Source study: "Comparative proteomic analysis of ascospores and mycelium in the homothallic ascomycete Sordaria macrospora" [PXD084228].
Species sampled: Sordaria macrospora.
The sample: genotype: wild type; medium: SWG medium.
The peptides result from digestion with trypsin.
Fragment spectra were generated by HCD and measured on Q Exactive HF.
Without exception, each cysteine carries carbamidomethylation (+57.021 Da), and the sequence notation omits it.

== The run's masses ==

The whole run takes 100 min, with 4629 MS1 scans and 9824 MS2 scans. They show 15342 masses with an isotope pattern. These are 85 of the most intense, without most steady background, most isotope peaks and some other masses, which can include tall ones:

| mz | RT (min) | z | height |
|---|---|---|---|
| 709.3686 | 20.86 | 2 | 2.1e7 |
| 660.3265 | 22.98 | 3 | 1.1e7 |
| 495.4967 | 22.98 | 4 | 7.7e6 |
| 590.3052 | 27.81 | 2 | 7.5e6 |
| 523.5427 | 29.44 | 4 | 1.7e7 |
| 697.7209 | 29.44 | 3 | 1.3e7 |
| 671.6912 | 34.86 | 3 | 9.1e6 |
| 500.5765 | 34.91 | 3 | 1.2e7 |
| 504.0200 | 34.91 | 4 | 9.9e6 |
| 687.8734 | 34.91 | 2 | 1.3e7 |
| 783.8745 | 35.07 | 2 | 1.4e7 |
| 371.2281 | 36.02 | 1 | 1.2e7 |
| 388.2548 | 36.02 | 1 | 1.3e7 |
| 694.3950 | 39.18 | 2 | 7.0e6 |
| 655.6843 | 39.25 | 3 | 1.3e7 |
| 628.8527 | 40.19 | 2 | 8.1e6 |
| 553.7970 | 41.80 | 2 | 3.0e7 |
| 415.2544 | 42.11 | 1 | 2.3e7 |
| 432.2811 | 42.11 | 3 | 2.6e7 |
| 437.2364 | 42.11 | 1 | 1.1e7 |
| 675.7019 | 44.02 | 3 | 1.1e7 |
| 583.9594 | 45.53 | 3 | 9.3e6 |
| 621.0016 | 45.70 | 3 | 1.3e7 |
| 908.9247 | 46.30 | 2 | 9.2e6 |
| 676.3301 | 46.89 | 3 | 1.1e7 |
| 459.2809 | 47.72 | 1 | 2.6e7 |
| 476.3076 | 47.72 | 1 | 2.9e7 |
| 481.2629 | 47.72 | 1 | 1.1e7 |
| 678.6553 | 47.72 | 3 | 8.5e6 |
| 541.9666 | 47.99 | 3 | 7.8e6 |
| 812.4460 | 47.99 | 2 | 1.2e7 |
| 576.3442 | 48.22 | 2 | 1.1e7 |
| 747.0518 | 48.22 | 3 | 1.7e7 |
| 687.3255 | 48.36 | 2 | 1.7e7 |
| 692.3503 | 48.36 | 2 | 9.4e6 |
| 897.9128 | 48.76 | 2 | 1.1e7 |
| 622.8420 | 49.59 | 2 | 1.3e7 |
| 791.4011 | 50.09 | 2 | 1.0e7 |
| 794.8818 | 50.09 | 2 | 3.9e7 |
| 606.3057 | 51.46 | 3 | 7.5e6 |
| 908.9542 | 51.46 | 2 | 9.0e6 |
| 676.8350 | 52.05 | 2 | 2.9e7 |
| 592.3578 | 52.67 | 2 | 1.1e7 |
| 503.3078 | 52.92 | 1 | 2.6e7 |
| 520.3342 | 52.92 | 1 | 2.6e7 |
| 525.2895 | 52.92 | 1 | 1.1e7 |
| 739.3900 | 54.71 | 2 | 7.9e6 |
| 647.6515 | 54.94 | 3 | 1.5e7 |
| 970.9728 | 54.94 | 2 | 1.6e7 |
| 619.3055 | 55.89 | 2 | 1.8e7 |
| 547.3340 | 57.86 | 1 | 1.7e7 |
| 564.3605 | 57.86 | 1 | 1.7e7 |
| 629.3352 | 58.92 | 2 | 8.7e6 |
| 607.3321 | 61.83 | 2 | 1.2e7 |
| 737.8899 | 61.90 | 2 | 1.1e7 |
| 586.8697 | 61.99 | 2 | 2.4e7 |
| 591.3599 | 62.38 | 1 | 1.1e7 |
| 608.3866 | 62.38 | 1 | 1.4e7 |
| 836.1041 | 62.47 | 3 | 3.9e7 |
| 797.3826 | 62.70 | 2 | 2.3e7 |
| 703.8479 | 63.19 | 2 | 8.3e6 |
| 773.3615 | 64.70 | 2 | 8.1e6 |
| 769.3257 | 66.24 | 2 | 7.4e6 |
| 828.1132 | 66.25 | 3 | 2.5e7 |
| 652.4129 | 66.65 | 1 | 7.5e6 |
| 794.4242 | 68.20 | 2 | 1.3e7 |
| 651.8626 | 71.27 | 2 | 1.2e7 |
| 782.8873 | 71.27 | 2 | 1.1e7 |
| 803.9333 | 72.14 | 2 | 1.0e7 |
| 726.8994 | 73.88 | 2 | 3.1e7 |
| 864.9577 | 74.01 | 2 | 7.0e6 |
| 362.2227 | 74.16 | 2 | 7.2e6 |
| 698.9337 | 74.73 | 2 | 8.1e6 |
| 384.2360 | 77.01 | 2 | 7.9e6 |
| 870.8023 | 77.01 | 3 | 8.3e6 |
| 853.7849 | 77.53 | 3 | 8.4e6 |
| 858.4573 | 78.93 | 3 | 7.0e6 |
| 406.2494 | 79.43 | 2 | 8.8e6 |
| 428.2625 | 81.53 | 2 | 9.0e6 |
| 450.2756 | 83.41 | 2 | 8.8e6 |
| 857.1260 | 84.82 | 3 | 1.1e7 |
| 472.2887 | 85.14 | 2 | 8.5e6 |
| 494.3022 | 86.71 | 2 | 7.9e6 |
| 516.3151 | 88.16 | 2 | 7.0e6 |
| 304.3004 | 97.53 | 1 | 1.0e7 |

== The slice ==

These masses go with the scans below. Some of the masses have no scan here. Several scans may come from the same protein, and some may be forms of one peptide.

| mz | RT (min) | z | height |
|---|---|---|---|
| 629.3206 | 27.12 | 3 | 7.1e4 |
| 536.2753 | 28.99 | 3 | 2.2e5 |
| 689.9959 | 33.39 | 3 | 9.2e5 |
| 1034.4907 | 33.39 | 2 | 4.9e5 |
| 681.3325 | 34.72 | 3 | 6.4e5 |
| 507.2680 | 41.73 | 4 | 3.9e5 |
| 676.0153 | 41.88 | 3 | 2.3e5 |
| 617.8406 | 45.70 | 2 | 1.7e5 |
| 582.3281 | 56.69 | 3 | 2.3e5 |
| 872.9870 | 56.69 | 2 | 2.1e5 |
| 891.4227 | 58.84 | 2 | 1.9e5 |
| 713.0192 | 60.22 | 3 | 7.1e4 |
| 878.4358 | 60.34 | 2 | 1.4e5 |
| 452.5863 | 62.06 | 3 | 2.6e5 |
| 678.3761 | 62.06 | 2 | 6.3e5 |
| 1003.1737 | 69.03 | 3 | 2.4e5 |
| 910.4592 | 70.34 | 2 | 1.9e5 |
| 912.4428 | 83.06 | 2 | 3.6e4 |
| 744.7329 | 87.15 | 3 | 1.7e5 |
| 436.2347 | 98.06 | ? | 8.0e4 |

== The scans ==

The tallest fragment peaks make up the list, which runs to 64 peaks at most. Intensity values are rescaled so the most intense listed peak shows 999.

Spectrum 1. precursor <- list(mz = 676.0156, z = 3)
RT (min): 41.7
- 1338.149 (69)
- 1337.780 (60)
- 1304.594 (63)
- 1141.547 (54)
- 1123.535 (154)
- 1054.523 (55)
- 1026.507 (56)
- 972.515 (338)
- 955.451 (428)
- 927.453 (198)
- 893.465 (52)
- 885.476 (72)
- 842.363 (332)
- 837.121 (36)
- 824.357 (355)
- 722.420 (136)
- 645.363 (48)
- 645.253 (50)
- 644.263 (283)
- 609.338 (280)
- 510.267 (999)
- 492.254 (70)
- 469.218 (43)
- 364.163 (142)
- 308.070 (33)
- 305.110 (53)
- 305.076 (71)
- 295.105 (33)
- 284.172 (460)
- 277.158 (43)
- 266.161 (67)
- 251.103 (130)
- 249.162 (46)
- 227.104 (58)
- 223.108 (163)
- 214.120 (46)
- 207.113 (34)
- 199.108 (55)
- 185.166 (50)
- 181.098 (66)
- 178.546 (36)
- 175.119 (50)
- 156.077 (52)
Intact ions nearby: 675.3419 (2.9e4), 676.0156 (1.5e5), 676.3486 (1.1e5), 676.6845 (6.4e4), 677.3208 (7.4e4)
Best match: DRNEEPTLVSYIVPEHK
Estimated confidence: very strong, 99%
Close rivals: none
Ion assignments: internal PT-H2O at 181.10; internal PT at 199.11; y3++ at 207.11; internal SY-CO at 223.11; internal EP at 227.10; internal SY at 251.10; y2-H2O at 266.16; y2 at 284.17; internal PEH at 364.16; b8-H2O++ at 469.22; y4-H2O at 492.25; y4 at 510.27; y5 at 609.34; b5 at 644.26; y6 at 722.42; b7-H2O at 824.36; b7 at 842.36; y7 at 885.48; a8 at 927.45; b8 at 955.45; y8 at 972.52; b9 at 1054.52; b10-H2O at 1123.54; b10 at 1141.55

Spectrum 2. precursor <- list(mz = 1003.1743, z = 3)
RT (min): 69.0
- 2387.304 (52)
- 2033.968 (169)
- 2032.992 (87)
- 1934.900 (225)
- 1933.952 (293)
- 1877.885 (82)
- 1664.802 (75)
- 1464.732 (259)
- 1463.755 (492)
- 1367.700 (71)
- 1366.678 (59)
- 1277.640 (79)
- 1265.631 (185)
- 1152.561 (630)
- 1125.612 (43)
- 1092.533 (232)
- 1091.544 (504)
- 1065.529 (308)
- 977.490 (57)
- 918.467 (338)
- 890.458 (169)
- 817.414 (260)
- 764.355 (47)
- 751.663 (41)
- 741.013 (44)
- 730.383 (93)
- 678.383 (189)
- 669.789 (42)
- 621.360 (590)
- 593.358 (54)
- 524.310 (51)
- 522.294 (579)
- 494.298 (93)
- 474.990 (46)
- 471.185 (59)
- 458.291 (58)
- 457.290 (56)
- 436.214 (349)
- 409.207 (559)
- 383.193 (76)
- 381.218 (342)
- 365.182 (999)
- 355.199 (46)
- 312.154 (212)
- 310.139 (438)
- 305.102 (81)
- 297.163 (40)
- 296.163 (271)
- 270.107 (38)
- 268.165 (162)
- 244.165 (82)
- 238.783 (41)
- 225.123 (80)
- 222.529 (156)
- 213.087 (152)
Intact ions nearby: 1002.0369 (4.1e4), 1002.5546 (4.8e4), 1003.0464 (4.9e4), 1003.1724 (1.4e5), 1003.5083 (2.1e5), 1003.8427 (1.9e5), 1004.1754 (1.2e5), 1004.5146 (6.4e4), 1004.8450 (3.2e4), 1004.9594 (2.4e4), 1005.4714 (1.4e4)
Best match: (pyro)-QLASAPPDVIVGPDSNPTLSFTSGSEGRPK
Estimated confidence: very strong, 99%
Close rivals: none
Ion assignments: internal PD at 213.09; b2 at 225.12; y2 at 244.17; a3 at 268.17; internal GPD at 270.11; b3 at 296.16; internal PPD at 310.14; internal PDV at 312.15; a4 at 355.20; b4-H2O at 365.18; b4 at 383.19; y8++ at 409.21; b5-H2O at 436.21; y4 at 457.29; internal PPDVI at 522.29; internal PDVIV at 524.31; internal PPDVIV at 621.36; y7 at 730.38; y8 at 817.41; y9 at 918.47; y10 at 1065.53; y11 at 1152.56; y12 at 1265.63; y25++ at 1277.64; y13 at 1366.68; y14 at 1463.76; y16 at 1664.80; y19 at 1933.95; y20 at 2032.99

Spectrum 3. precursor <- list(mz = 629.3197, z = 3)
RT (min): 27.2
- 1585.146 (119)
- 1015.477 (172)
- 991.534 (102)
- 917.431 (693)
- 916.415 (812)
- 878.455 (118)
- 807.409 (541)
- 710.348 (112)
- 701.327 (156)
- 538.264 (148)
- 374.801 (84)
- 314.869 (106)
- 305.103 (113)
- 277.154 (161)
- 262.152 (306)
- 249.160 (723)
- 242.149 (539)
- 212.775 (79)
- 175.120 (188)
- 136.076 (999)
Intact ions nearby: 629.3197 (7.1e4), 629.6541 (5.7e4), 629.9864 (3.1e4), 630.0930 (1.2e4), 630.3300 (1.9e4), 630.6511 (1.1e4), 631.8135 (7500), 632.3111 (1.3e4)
Best match: YITSSAANSIAPPHVDSR
Estimated confidence: strong, 90%
Close rivals: none
Ion assignments: Y immonium at 136.08; y1 at 175.12; a2 at 249.16; y2 at 262.15; b2 at 277.15; y6 at 710.35; y7 at 807.41; y8 at 878.46; y9 at 991.53

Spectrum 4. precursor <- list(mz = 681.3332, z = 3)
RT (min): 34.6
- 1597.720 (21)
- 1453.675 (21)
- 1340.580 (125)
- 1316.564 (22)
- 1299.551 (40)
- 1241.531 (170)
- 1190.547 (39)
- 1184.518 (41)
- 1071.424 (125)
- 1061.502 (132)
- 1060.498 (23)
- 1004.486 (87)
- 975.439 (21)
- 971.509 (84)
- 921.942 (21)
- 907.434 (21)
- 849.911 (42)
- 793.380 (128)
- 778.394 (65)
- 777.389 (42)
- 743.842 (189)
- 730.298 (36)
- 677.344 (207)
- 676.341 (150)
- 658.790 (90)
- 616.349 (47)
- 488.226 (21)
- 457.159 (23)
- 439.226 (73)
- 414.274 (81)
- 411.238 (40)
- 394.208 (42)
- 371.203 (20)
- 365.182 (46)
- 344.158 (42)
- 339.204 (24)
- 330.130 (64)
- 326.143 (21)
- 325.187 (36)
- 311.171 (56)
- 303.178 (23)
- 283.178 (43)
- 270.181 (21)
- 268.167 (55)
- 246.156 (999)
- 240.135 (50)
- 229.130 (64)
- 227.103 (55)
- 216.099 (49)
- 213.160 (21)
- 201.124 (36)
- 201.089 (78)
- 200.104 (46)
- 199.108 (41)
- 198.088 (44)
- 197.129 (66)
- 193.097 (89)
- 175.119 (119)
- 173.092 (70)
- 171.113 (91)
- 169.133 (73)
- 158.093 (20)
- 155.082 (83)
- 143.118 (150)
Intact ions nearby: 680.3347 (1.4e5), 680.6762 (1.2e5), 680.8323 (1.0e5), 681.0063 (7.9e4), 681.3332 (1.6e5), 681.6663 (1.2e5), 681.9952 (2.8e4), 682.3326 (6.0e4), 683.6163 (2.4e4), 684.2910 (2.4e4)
Best match: GAAGSLVGLPEDDEDRVDAR
Estimated confidence: strong, 90%
Close rivals: none
Ion assignments: internal GL-CO at 143.12; y1-NH3 at 158.09; internal GL at 171.11; y1 at 175.12; internal AGS-H2O at 198.09; internal PE-CO at 199.11; b3 at 200.10; internal SL at 201.12; internal LV at 213.16; internal AGS at 216.10; internal PE at 227.10; y2-NH3 at 229.13; y2 at 246.16; internal GLP at 268.17; internal LVG at 270.18; b5-H2O at 326.14; b5 at 344.16; internal DRV at 371.20; b6-H2O at 439.23; internal PEDD at 457.16; y8++ at 488.23; y5 at 616.35; y11++ at 658.79; y13++ at 743.84; y14++ at 793.38; y15++ at 849.91; y17++ at 921.94; y8 at 975.44; y11-NH3 at 1299.55; y11 at 1316.56

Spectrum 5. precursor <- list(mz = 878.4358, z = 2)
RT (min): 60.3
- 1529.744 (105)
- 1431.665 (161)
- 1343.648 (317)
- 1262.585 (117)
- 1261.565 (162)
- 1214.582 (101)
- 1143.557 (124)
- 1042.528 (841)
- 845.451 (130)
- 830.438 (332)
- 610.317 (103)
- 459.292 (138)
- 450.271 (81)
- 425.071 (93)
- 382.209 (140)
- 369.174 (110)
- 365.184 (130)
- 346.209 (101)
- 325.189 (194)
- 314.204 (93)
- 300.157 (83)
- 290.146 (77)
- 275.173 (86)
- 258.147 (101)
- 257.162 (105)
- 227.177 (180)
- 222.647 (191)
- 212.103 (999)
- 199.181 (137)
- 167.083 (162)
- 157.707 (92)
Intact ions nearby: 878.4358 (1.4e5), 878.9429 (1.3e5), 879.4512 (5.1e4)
Best match: PNLGIDDADWAELAQK
Estimated confidence: very strong, 99%
Close rivals: none
Ion assignments: b2 at 212.10; y2-H2O at 257.16; y2-NH3 at 258.15; y2 at 275.17; b3 at 325.19; y3 at 346.21; b4-NH3 at 365.18; b4 at 382.21; y4 at 459.29; b6 at 610.32; y7 at 845.45; y11 at 1261.57; y13 at 1431.67

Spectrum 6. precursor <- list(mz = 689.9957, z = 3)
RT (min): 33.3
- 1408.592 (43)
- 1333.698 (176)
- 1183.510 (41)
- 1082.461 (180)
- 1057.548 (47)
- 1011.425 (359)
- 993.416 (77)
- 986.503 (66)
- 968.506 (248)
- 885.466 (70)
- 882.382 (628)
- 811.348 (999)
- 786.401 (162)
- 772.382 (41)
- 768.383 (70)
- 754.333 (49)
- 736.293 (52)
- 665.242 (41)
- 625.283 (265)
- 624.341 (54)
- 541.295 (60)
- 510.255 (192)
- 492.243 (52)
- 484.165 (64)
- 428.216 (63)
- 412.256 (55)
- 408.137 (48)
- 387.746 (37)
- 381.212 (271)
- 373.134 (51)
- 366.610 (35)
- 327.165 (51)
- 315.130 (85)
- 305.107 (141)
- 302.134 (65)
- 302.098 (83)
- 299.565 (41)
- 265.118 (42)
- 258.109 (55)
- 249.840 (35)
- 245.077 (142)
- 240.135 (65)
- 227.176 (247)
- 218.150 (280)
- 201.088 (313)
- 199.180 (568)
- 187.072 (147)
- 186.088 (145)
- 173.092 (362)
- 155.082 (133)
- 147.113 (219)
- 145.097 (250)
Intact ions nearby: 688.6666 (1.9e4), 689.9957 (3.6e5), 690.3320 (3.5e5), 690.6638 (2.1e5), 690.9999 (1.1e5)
Best match: LLGQETSGVTAEAGEDEYAK
Estimated confidence: very strong, 99%
Close rivals: none
Ion assignments: internal TA-CO at 145.10; y1 at 147.11; internal TA-H2O at 155.08; internal TA at 173.09; internal GQ at 186.09; internal GE at 187.07; a2 at 199.18; internal AE at 201.09; y2 at 218.15; b2 at 227.18; internal ED at 245.08; internal QE at 258.11; internal GED at 302.10; internal TAE at 302.13; internal GQE at 315.13; internal AGED at 373.13; y3 at 381.21; internal DEY at 408.14; b4 at 412.26; internal LGQE at 428.22; y4-H2O at 492.24; y4 at 510.26; b5 at 541.30; b6-H2O at 624.34; y5 at 625.28; y6 at 754.33; b8-H2O at 768.38; b8 at 786.40; y7 at 811.35; y8 at 882.38; b9 at 885.47; b10-H2O at 968.51; b10 at 986.50; y9-H2O at 993.42; y9 at 1011.43; b11 at 1057.55; y10 at 1082.46; y11 at 1183.51

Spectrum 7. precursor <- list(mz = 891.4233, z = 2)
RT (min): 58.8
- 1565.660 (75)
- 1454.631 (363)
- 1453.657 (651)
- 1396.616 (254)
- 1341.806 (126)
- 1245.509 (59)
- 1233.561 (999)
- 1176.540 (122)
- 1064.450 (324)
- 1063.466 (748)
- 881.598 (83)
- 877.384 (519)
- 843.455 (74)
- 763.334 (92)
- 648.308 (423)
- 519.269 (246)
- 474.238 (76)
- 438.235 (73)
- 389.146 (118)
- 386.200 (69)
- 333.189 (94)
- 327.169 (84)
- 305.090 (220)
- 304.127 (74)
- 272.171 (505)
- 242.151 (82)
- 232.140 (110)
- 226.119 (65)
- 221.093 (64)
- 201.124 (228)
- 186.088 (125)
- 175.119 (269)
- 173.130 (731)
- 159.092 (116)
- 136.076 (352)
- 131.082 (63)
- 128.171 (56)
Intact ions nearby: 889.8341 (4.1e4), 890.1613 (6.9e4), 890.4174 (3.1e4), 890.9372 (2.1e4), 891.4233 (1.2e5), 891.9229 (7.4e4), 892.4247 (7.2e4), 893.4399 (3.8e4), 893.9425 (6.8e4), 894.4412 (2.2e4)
Best match: SLQGYGLWNDEWTGR
Estimated confidence: strong, 90%
Close rivals: none
Ion assignments: Y immonium at 136.08; W immonium at 159.09; a2 at 173.13; y1 at 175.12; internal QG at 186.09; b2 at 201.12; internal GY at 221.09; y2 at 232.14; internal LQ at 242.15; y3 at 333.19; b4 at 386.20; y4 at 519.27; y5 at 648.31; y6 at 763.33; y7 at 877.38; y8 at 1063.47; y9 at 1176.54; y10 at 1233.56; y11 at 1396.62; y12 at 1453.66

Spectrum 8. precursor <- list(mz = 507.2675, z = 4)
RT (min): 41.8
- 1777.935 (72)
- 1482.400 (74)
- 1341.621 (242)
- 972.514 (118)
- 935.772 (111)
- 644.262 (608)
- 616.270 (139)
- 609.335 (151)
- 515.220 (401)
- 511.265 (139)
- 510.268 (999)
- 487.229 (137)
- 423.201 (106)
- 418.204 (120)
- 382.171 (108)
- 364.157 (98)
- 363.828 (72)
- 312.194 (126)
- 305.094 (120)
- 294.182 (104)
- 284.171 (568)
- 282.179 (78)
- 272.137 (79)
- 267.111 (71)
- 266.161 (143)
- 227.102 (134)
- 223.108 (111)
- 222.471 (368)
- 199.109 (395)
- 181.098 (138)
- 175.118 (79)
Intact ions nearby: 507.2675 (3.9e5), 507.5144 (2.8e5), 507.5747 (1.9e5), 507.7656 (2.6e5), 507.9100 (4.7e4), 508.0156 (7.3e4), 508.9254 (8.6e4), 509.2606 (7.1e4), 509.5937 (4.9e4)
The same neutral mass as scan 1, in a different charge state and at about the same time. The peaks in common include that scan's b5, y2, y4, y5 and y8.
Best match: DRNEEPTLVSYIVPEHK
Estimated confidence: strong, 90%
Close rivals: none
Ion assignments: internal PT-H2O at 181.10; internal PT at 199.11; internal EP at 227.10; y2-H2O at 266.16; b2 at 272.14; y2 at 284.17; internal PTL-H2O at 294.18; internal PTL at 312.19; a4 at 487.23; y4 at 510.27; b4 at 515.22; y5 at 609.34; a5 at 616.27; b5 at 644.26; y8 at 972.51

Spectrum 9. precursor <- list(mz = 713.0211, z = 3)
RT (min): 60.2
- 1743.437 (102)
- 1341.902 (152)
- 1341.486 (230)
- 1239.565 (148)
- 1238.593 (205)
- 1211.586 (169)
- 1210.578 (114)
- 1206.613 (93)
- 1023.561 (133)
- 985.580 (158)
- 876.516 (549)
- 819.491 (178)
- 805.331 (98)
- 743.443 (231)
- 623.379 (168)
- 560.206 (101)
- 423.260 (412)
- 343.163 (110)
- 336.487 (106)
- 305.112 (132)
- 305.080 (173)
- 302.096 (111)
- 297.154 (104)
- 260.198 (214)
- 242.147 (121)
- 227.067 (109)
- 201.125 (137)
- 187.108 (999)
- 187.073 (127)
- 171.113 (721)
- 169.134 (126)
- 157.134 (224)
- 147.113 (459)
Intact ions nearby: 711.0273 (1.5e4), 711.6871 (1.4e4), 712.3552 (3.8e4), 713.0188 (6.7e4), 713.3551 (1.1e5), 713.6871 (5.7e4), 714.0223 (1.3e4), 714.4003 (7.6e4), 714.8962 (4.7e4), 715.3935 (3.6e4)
Best match: GLADVEDEGVEM(ox)GPVTVYLK
Estimated confidence: strong, 90%
Close rivals: none
Ion assignments: y1 at 147.11; b2 at 171.11; internal AD at 187.07; internal VT at 201.13; b3 at 242.15; y2 at 260.20; internal DEG at 302.10; y3 at 423.26; y5 at 623.38; y7 at 819.49; y8 at 876.52; y9 at 1023.56

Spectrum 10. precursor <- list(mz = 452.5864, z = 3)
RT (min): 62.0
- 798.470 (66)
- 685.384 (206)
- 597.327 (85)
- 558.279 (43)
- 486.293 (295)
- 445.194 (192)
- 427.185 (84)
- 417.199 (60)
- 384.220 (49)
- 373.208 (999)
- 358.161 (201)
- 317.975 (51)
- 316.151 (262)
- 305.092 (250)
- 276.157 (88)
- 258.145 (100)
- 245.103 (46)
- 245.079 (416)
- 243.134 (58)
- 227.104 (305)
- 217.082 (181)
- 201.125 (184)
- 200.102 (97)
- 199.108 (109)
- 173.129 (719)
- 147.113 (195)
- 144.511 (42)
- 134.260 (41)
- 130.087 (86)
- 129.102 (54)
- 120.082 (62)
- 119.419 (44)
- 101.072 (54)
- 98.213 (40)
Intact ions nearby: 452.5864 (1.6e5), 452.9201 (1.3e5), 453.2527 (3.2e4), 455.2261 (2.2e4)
Best match: SLDELLAQLPEK
Estimated confidence: very strong, 99%
Close rivals: none
Ion assignments: Q immonium at 101.07; y1-H2O at 129.10; y1-NH3 at 130.09; y1 at 147.11; a2 at 173.13; internal PE-CO at 199.11; internal AQ at 200.10; b2 at 201.13; internal DE-CO at 217.08; internal PE at 227.10; internal EL at 243.13; internal DE at 245.08; y2-H2O at 258.15; y2 at 276.16; b3 at 316.15; internal LDE at 358.16; y3 at 373.21; a4 at 417.20; b4-H2O at 427.19; b4 at 445.19; y4 at 486.29; b5 at 558.28; y5-NH3 at 597.33; y6 at 685.38; y7 at 798.47

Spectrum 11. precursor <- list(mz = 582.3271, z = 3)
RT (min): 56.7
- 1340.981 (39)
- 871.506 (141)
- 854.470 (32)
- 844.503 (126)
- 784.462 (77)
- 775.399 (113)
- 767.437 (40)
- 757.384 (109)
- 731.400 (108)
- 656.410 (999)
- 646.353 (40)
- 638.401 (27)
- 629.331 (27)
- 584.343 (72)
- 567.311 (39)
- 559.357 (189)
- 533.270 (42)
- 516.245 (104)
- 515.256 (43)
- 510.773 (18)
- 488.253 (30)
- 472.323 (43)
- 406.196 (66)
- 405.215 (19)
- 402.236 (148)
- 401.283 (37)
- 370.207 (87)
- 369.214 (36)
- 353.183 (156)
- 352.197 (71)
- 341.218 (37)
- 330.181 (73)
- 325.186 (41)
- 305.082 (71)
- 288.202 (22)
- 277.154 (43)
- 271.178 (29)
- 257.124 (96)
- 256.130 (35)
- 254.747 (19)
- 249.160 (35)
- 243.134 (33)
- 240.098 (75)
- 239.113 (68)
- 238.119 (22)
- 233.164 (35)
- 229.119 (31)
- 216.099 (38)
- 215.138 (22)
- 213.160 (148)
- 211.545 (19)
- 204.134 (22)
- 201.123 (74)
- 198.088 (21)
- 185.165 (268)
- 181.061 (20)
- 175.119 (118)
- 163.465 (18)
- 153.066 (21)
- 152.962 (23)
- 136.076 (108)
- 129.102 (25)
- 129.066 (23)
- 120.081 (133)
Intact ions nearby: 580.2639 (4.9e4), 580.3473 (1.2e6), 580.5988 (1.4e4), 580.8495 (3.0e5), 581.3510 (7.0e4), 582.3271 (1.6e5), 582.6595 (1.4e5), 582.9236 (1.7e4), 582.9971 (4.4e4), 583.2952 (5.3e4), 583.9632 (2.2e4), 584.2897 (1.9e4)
Best match: QQIYLEVSQPSALLR
Estimated confidence: very strong, 99%
Close rivals: none
Ion assignments: Y immonium at 136.08; y1 at 175.12; internal SQ-H2O at 198.09; internal EV-CO at 201.12; internal LE-CO at 215.14; internal SQ at 216.10; internal EV at 229.12; internal PSA-H2O at 238.12; b2-H2O at 239.11; b2-NH3 at 240.10; internal LE at 243.13; internal IY-CO at 249.16; internal PSA at 256.13; b2 at 257.12; y2-NH3 at 271.18; internal IY at 277.15; y2 at 288.20; b3-H2O at 352.20; b3-NH3 at 353.18; internal PSAL at 369.21; b3 at 370.21; y3 at 401.28; internal QIY at 405.22; internal YLE at 406.20; y4 at 472.32; b4-H2O at 515.26; b4-NH3 at 516.25; b4 at 533.27; y5 at 559.36; b5-NH3 at 629.33; y6-H2O at 638.40; b5 at 646.35; y6 at 656.41; b6-H2O at 757.38; y7-NH3 at 767.44; b6 at 775.40; y7 at 784.46; y8-NH3 at 854.47; y8 at 871.51

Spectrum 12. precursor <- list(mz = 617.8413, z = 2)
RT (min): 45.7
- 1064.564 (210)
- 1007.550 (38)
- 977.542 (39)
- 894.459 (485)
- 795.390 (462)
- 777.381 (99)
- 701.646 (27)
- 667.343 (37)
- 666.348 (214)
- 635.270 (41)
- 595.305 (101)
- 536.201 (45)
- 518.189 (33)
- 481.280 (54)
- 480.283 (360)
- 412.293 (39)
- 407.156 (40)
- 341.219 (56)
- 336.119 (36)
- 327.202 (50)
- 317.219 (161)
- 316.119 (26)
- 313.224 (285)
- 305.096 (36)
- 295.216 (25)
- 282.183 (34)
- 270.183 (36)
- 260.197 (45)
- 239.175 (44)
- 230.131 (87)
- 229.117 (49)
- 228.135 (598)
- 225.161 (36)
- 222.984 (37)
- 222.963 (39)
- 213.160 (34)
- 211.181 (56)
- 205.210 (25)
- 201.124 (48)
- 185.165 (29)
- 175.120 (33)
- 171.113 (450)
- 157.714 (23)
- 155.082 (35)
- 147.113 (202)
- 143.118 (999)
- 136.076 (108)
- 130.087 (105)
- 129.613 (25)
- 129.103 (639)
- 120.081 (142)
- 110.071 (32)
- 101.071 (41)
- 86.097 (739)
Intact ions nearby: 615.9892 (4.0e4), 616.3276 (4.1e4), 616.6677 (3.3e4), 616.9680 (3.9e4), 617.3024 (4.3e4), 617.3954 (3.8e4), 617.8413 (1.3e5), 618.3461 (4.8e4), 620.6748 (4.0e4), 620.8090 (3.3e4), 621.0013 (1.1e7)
Best match: GLGLVEADYGIK
Estimated confidence: very strong, 99%
Close rivals: none
Ion assignments: L/I immonium at 86.10; y1-H2O at 129.10; y1-NH3 at 130.09; Y immonium at 136.08; a2 at 143.12; y1 at 147.11; b2 at 171.11; internal LV-CO at 185.17; internal VE-CO at 201.12; internal LV at 213.16; b3 at 228.14; internal VE at 229.12; y2 at 260.20; internal GLV at 270.18; a4 at 313.22; y3 at 317.22; internal DYG at 336.12; b4 at 341.22; internal ADYG at 407.16; y4 at 480.28; y5 at 595.31; y6 at 666.35; y7-H2O at 777.38; y7 at 795.39; y8 at 894.46; y9 at 1007.55; y10 at 1064.56

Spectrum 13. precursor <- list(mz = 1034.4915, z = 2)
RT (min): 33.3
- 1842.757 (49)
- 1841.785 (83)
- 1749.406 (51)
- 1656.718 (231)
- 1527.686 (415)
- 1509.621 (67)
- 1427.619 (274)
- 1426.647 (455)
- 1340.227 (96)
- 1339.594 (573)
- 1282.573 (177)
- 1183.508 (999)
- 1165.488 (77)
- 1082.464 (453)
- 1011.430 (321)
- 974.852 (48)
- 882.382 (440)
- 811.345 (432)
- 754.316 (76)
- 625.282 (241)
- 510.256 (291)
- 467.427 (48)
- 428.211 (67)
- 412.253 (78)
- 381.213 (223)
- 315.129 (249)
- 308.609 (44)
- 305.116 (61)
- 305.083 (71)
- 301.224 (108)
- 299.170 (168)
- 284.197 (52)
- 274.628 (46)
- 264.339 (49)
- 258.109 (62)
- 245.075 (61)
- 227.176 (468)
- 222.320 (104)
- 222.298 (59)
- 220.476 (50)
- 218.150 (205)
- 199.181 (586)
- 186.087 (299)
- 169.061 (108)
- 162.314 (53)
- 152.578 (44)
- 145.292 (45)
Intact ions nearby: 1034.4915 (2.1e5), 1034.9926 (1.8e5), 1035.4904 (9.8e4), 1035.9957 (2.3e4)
Same neutral mass as scan 6, in a different charge state and at about the same time. The peaks in common include scan 6's y4, y5, y6, y7, y8, y9, y10 and y11.
Best match: LLGQETSGVTAEAGEDEYAK
Estimated confidence: very strong, 99%
Close rivals: none
Ion assignments: internal GQ at 186.09; a2 at 199.18; y2 at 218.15; b2 at 227.18; internal ED at 245.08; internal QE at 258.11; b3 at 284.20; internal LGQ at 299.17; internal GQE at 315.13; y3 at 381.21; b4 at 412.25; internal LGQE at 428.21; y4 at 510.26; y5 at 625.28; y6 at 754.32; y7 at 811.35; y8 at 882.38; y9 at 1011.43; y10 at 1082.46; y11-H2O at 1165.49; y11 at 1183.51; y12 at 1282.57; y13 at 1339.59; y14 at 1426.65; y15 at 1527.69; y16 at 1656.72; y18 at 1841.79

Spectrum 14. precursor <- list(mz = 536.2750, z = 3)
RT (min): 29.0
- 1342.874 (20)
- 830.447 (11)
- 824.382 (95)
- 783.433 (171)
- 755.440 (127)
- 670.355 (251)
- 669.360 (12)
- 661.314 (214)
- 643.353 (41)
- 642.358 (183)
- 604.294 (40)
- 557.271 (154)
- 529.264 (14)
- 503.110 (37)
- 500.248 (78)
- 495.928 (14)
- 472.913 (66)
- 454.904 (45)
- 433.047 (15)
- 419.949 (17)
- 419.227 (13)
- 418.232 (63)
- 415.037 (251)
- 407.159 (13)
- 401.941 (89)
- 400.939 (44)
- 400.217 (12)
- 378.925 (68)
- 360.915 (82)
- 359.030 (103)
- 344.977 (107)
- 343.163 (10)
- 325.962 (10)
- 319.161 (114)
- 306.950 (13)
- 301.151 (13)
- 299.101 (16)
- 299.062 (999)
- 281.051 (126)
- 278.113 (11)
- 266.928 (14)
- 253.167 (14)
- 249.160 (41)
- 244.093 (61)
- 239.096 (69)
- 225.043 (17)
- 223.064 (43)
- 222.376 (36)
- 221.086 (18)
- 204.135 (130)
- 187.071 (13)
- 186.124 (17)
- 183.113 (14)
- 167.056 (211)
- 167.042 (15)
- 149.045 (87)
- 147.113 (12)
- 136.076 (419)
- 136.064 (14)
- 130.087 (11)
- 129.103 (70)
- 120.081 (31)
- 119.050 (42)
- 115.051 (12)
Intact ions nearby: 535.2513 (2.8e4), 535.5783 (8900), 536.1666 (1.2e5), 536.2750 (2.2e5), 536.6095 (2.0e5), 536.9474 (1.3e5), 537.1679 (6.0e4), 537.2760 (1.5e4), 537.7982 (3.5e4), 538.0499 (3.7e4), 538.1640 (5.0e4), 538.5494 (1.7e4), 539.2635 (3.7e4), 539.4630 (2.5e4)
Best match: LRDDGILYGGEVDGK
Estimated confidence: very strong, 99%
Close rivals: none
Ion assignments: y1-H2O at 129.10; y1-NH3 at 130.09; Y immonium at 136.08; y1 at 147.11; y2-H2O at 186.12; y2 at 204.14; internal GGE at 244.09; b2-NH3 at 253.17; internal YGG at 278.11; y3-H2O at 301.15; y3 at 319.16; internal GGEV at 343.16; y4-H2O at 400.22; internal YGGE at 407.16; y4 at 418.23; b4 at 500.25; y5-H2O at 529.26; b5 at 557.27; y6 at 604.29; a6 at 642.36; y7 at 661.31; b6 at 670.36; a7 at 755.44; b7 at 783.43; y8 at 824.38

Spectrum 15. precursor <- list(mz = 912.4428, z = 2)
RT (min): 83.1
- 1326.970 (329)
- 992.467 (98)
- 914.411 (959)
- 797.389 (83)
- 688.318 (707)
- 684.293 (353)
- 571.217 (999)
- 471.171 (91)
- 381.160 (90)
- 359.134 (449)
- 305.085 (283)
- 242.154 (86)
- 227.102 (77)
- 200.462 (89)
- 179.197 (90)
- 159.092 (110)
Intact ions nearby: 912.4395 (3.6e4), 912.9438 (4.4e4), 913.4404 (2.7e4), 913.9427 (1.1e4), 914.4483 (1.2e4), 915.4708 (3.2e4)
Best match: (pyro)-QTWGDLLLPEPEEDAK
Estimated confidence: strong, 90%
Close rivals: none
Ion assignments: W immonium at 159.09; internal PE at 227.10; internal WGD at 359.13; b3-H2O at 381.16; internal PEED at 471.17; b5 at 571.22; b6 at 684.29; y6 at 688.32; b7 at 797.39; y8 at 914.41

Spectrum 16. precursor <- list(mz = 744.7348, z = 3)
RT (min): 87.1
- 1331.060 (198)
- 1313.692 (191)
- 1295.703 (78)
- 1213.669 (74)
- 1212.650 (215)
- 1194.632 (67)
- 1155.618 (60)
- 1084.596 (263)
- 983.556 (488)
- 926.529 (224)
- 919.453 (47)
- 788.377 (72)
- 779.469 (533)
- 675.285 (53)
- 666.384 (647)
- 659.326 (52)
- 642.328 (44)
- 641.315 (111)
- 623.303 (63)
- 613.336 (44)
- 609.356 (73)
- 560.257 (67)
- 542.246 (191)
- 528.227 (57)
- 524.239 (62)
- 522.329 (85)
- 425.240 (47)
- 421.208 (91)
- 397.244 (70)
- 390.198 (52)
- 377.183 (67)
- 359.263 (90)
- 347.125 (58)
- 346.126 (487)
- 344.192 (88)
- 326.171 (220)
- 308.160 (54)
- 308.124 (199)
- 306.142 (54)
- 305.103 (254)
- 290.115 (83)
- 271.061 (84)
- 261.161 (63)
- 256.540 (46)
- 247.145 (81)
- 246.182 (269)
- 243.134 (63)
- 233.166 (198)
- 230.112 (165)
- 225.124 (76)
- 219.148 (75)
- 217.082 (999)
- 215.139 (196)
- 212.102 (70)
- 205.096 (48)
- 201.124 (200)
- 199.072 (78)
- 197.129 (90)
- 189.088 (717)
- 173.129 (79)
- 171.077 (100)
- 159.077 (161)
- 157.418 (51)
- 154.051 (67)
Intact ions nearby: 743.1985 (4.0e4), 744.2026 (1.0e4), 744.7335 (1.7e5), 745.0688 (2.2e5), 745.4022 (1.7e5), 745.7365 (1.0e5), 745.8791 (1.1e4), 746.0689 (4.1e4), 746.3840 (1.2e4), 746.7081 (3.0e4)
Best match: SEELTVFLTGATGFLGSYLVK
Estimated confidence: very strong, 99%
Close rivals: none
Ion assignments: internal TG at 159.08; internal TV-CO at 173.13; a2 at 189.09; internal LT-H2O at 197.13; b2-H2O at 199.07; internal TV at 201.12; internal GF at 205.10; internal TGA-H2O at 212.10; internal LT at 215.14; b2 at 217.08; internal VF-CO at 219.15; internal EL-H2O at 225.12; internal TGA at 230.11; internal FL-CO at 233.17; internal EL at 243.13; y2 at 246.18; internal VF at 247.15; internal FL at 261.16; internal GSY-H2O at 290.12; internal TGF at 306.14; internal GSY at 308.12; b3 at 346.13; y3 at 359.26; internal ATGF at 377.18; internal LGSY at 421.21; y4 at 522.33; b5-H2O at 542.25; b5 at 560.26; y5 at 609.36; b6-H2O at 641.32; b6 at 659.33; y6 at 666.38; y7 at 779.47; b7-H2O at 788.38; y8 at 926.53; y9 at 983.56; y10 at 1084.60; y11 at 1155.62; y12-H2O at 1194.63; y12 at 1212.65; y13-H2O at 1295.70; y13 at 1313.69

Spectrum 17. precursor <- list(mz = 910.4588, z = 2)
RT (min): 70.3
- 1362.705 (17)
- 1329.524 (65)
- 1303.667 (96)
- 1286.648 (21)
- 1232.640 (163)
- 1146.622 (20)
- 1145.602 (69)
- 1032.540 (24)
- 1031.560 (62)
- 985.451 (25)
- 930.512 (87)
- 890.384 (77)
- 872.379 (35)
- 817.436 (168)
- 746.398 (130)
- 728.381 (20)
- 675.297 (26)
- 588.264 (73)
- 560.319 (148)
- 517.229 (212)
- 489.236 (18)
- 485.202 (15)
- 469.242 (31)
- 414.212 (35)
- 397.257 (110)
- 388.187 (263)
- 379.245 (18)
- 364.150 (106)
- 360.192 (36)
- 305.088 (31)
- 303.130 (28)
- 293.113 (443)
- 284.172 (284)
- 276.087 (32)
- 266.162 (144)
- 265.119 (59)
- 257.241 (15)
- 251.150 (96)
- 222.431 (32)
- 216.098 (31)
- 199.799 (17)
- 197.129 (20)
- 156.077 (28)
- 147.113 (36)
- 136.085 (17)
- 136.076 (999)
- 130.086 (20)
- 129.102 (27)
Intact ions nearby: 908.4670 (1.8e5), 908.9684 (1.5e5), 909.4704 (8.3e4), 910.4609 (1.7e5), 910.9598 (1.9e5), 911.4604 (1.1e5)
Best match: (pyro)-QIYEASNTLAWYLHK
Estimated confidence: very strong, 99%
Close rivals: none
Ion assignments: y1-H2O at 129.10; y1-NH3 at 130.09; Y immonium at 136.08; y1 at 147.11; a2 at 197.13; internal NT at 216.10; internal LH at 251.15; internal YE-CO at 265.12; y2-H2O at 266.16; y2 at 284.17; internal YE at 293.11; internal SNT at 303.13; a3 at 360.19; internal YEA at 364.15; y3-H2O at 379.25; b3 at 388.19; y3 at 397.26; internal YLH at 414.21; a4 at 489.24; b4 at 517.23; y4 at 560.32; b5 at 588.26; b6 at 675.30; y5 at 746.40; y6 at 817.44; b8-H2O at 872.38; b8 at 890.38; y7 at 930.51; b9-H2O at 985.45; y8 at 1031.56; y9 at 1145.60; y10 at 1232.64; y11-NH3 at 1286.65; y11 at 1303.67

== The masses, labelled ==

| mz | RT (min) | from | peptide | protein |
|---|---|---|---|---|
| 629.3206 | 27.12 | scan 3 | YITSSAANSIAPPHVDSR | Phosphoinositide phospholipase C (A0A8S8ZLH2) |
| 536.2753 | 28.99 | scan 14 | LRDDGILYGGEVDGK | Alpha-aminoadipate reductase (A0A8S8ZNX2) |
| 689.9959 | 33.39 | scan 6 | LLGQETSGVTAEAGEDEYAK | Alpha-aminoadipate reductase (A0A8S8ZNX2) |
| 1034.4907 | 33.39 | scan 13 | LLGQETSGVTAEAGEDEYAK | Alpha-aminoadipate reductase (A0A8S8ZNX2) |
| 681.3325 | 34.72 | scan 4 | GAAGSLVGLPEDDEDRVDAR | Vacuolar protein sorting-associated protein 17 (A0A8S8ZS11) |
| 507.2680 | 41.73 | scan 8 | DRNEEPTLVSYIVPEHK | Alpha-aminoadipate reductase (A0A8S8ZNX2) |
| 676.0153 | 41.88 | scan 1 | DRNEEPTLVSYIVPEHK | Alpha-aminoadipate reductase (A0A8S8ZNX2) |
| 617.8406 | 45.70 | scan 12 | GLGLVEADYGIK | Vacuolar protein sorting-associated protein 17 (A0A8S8ZS11) |
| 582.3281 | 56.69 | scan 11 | QQIYLEVSQPSALLR | Alpha-aminoadipate reductase (A0A8S8ZNX2) |
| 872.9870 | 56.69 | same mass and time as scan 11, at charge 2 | QQIYLEVSQPSALLR | Alpha-aminoadipate reductase (A0A8S8ZNX2) |
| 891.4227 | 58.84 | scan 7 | SLQGYGLWNDEWTGR | Alpha-aminoadipate reductase (A0A8S8ZNX2) |
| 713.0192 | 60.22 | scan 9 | GLADVEDEGVEM(ox)GPVTVYLK | Alpha-aminoadipate reductase (A0A8S8ZNX2) |
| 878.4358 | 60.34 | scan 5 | PNLGIDDADWAELAQK | Alpha-aminoadipate reductase (A0A8S8ZNX2) |
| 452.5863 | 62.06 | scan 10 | SLDELLAQLPEK | Alpha-aminoadipate reductase (A0A8S8ZNX2) |
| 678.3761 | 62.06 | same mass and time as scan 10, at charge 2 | SLDELLAQLPEK | Alpha-aminoadipate reductase (A0A8S8ZNX2) |
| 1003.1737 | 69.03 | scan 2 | (pyro)-QLASAPPDVIVGPDSNPTLSFTSGSEGRPK | Alpha-aminoadipate reductase (A0A8S8ZNX2) |
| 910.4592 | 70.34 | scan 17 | (pyro)-QIYEASNTLAWYLHK | Alpha-aminoadipate reductase (A0A8S8ZNX2) |
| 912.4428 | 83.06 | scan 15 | (pyro)-QTWGDLLLPEPEEDAK | Phosphoinositide phospholipase C (A0A8S8ZLH2) |
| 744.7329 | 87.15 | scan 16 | SEELTVFLTGATGFLGSYLVK | Alpha-aminoadipate reductase (A0A8S8ZNX2) |
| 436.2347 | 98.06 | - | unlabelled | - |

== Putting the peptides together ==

- Scans 1, 2, 5, 6, 7, 8, 9, 10, 11, 13, 14, 16 and 17: 11 peptides of Alpha-aminoadipate reductase (SMACR_01210, A0A8S8ZNX2). These scans cover residues 55-69, 114-128, 162-176, 184-213, 520-536, 546-565, 708-739, 750-770, 802-816 and 827-842 of its 1147 residues.
- Scans 3 and 15: 2 peptides of Phosphoinositide phospholipase C (SMACR_07075, A0A8S8ZLH2). These scans cover residues 101-118 and 370-385 of its 749 residues.
- Scans 4 and 12: 2 peptides of Vacuolar protein sorting-associated protein 17 (SMACR_07366, A0A8S8ZS11). These scans cover residues 358-369 and 633-652 of its 663 residues.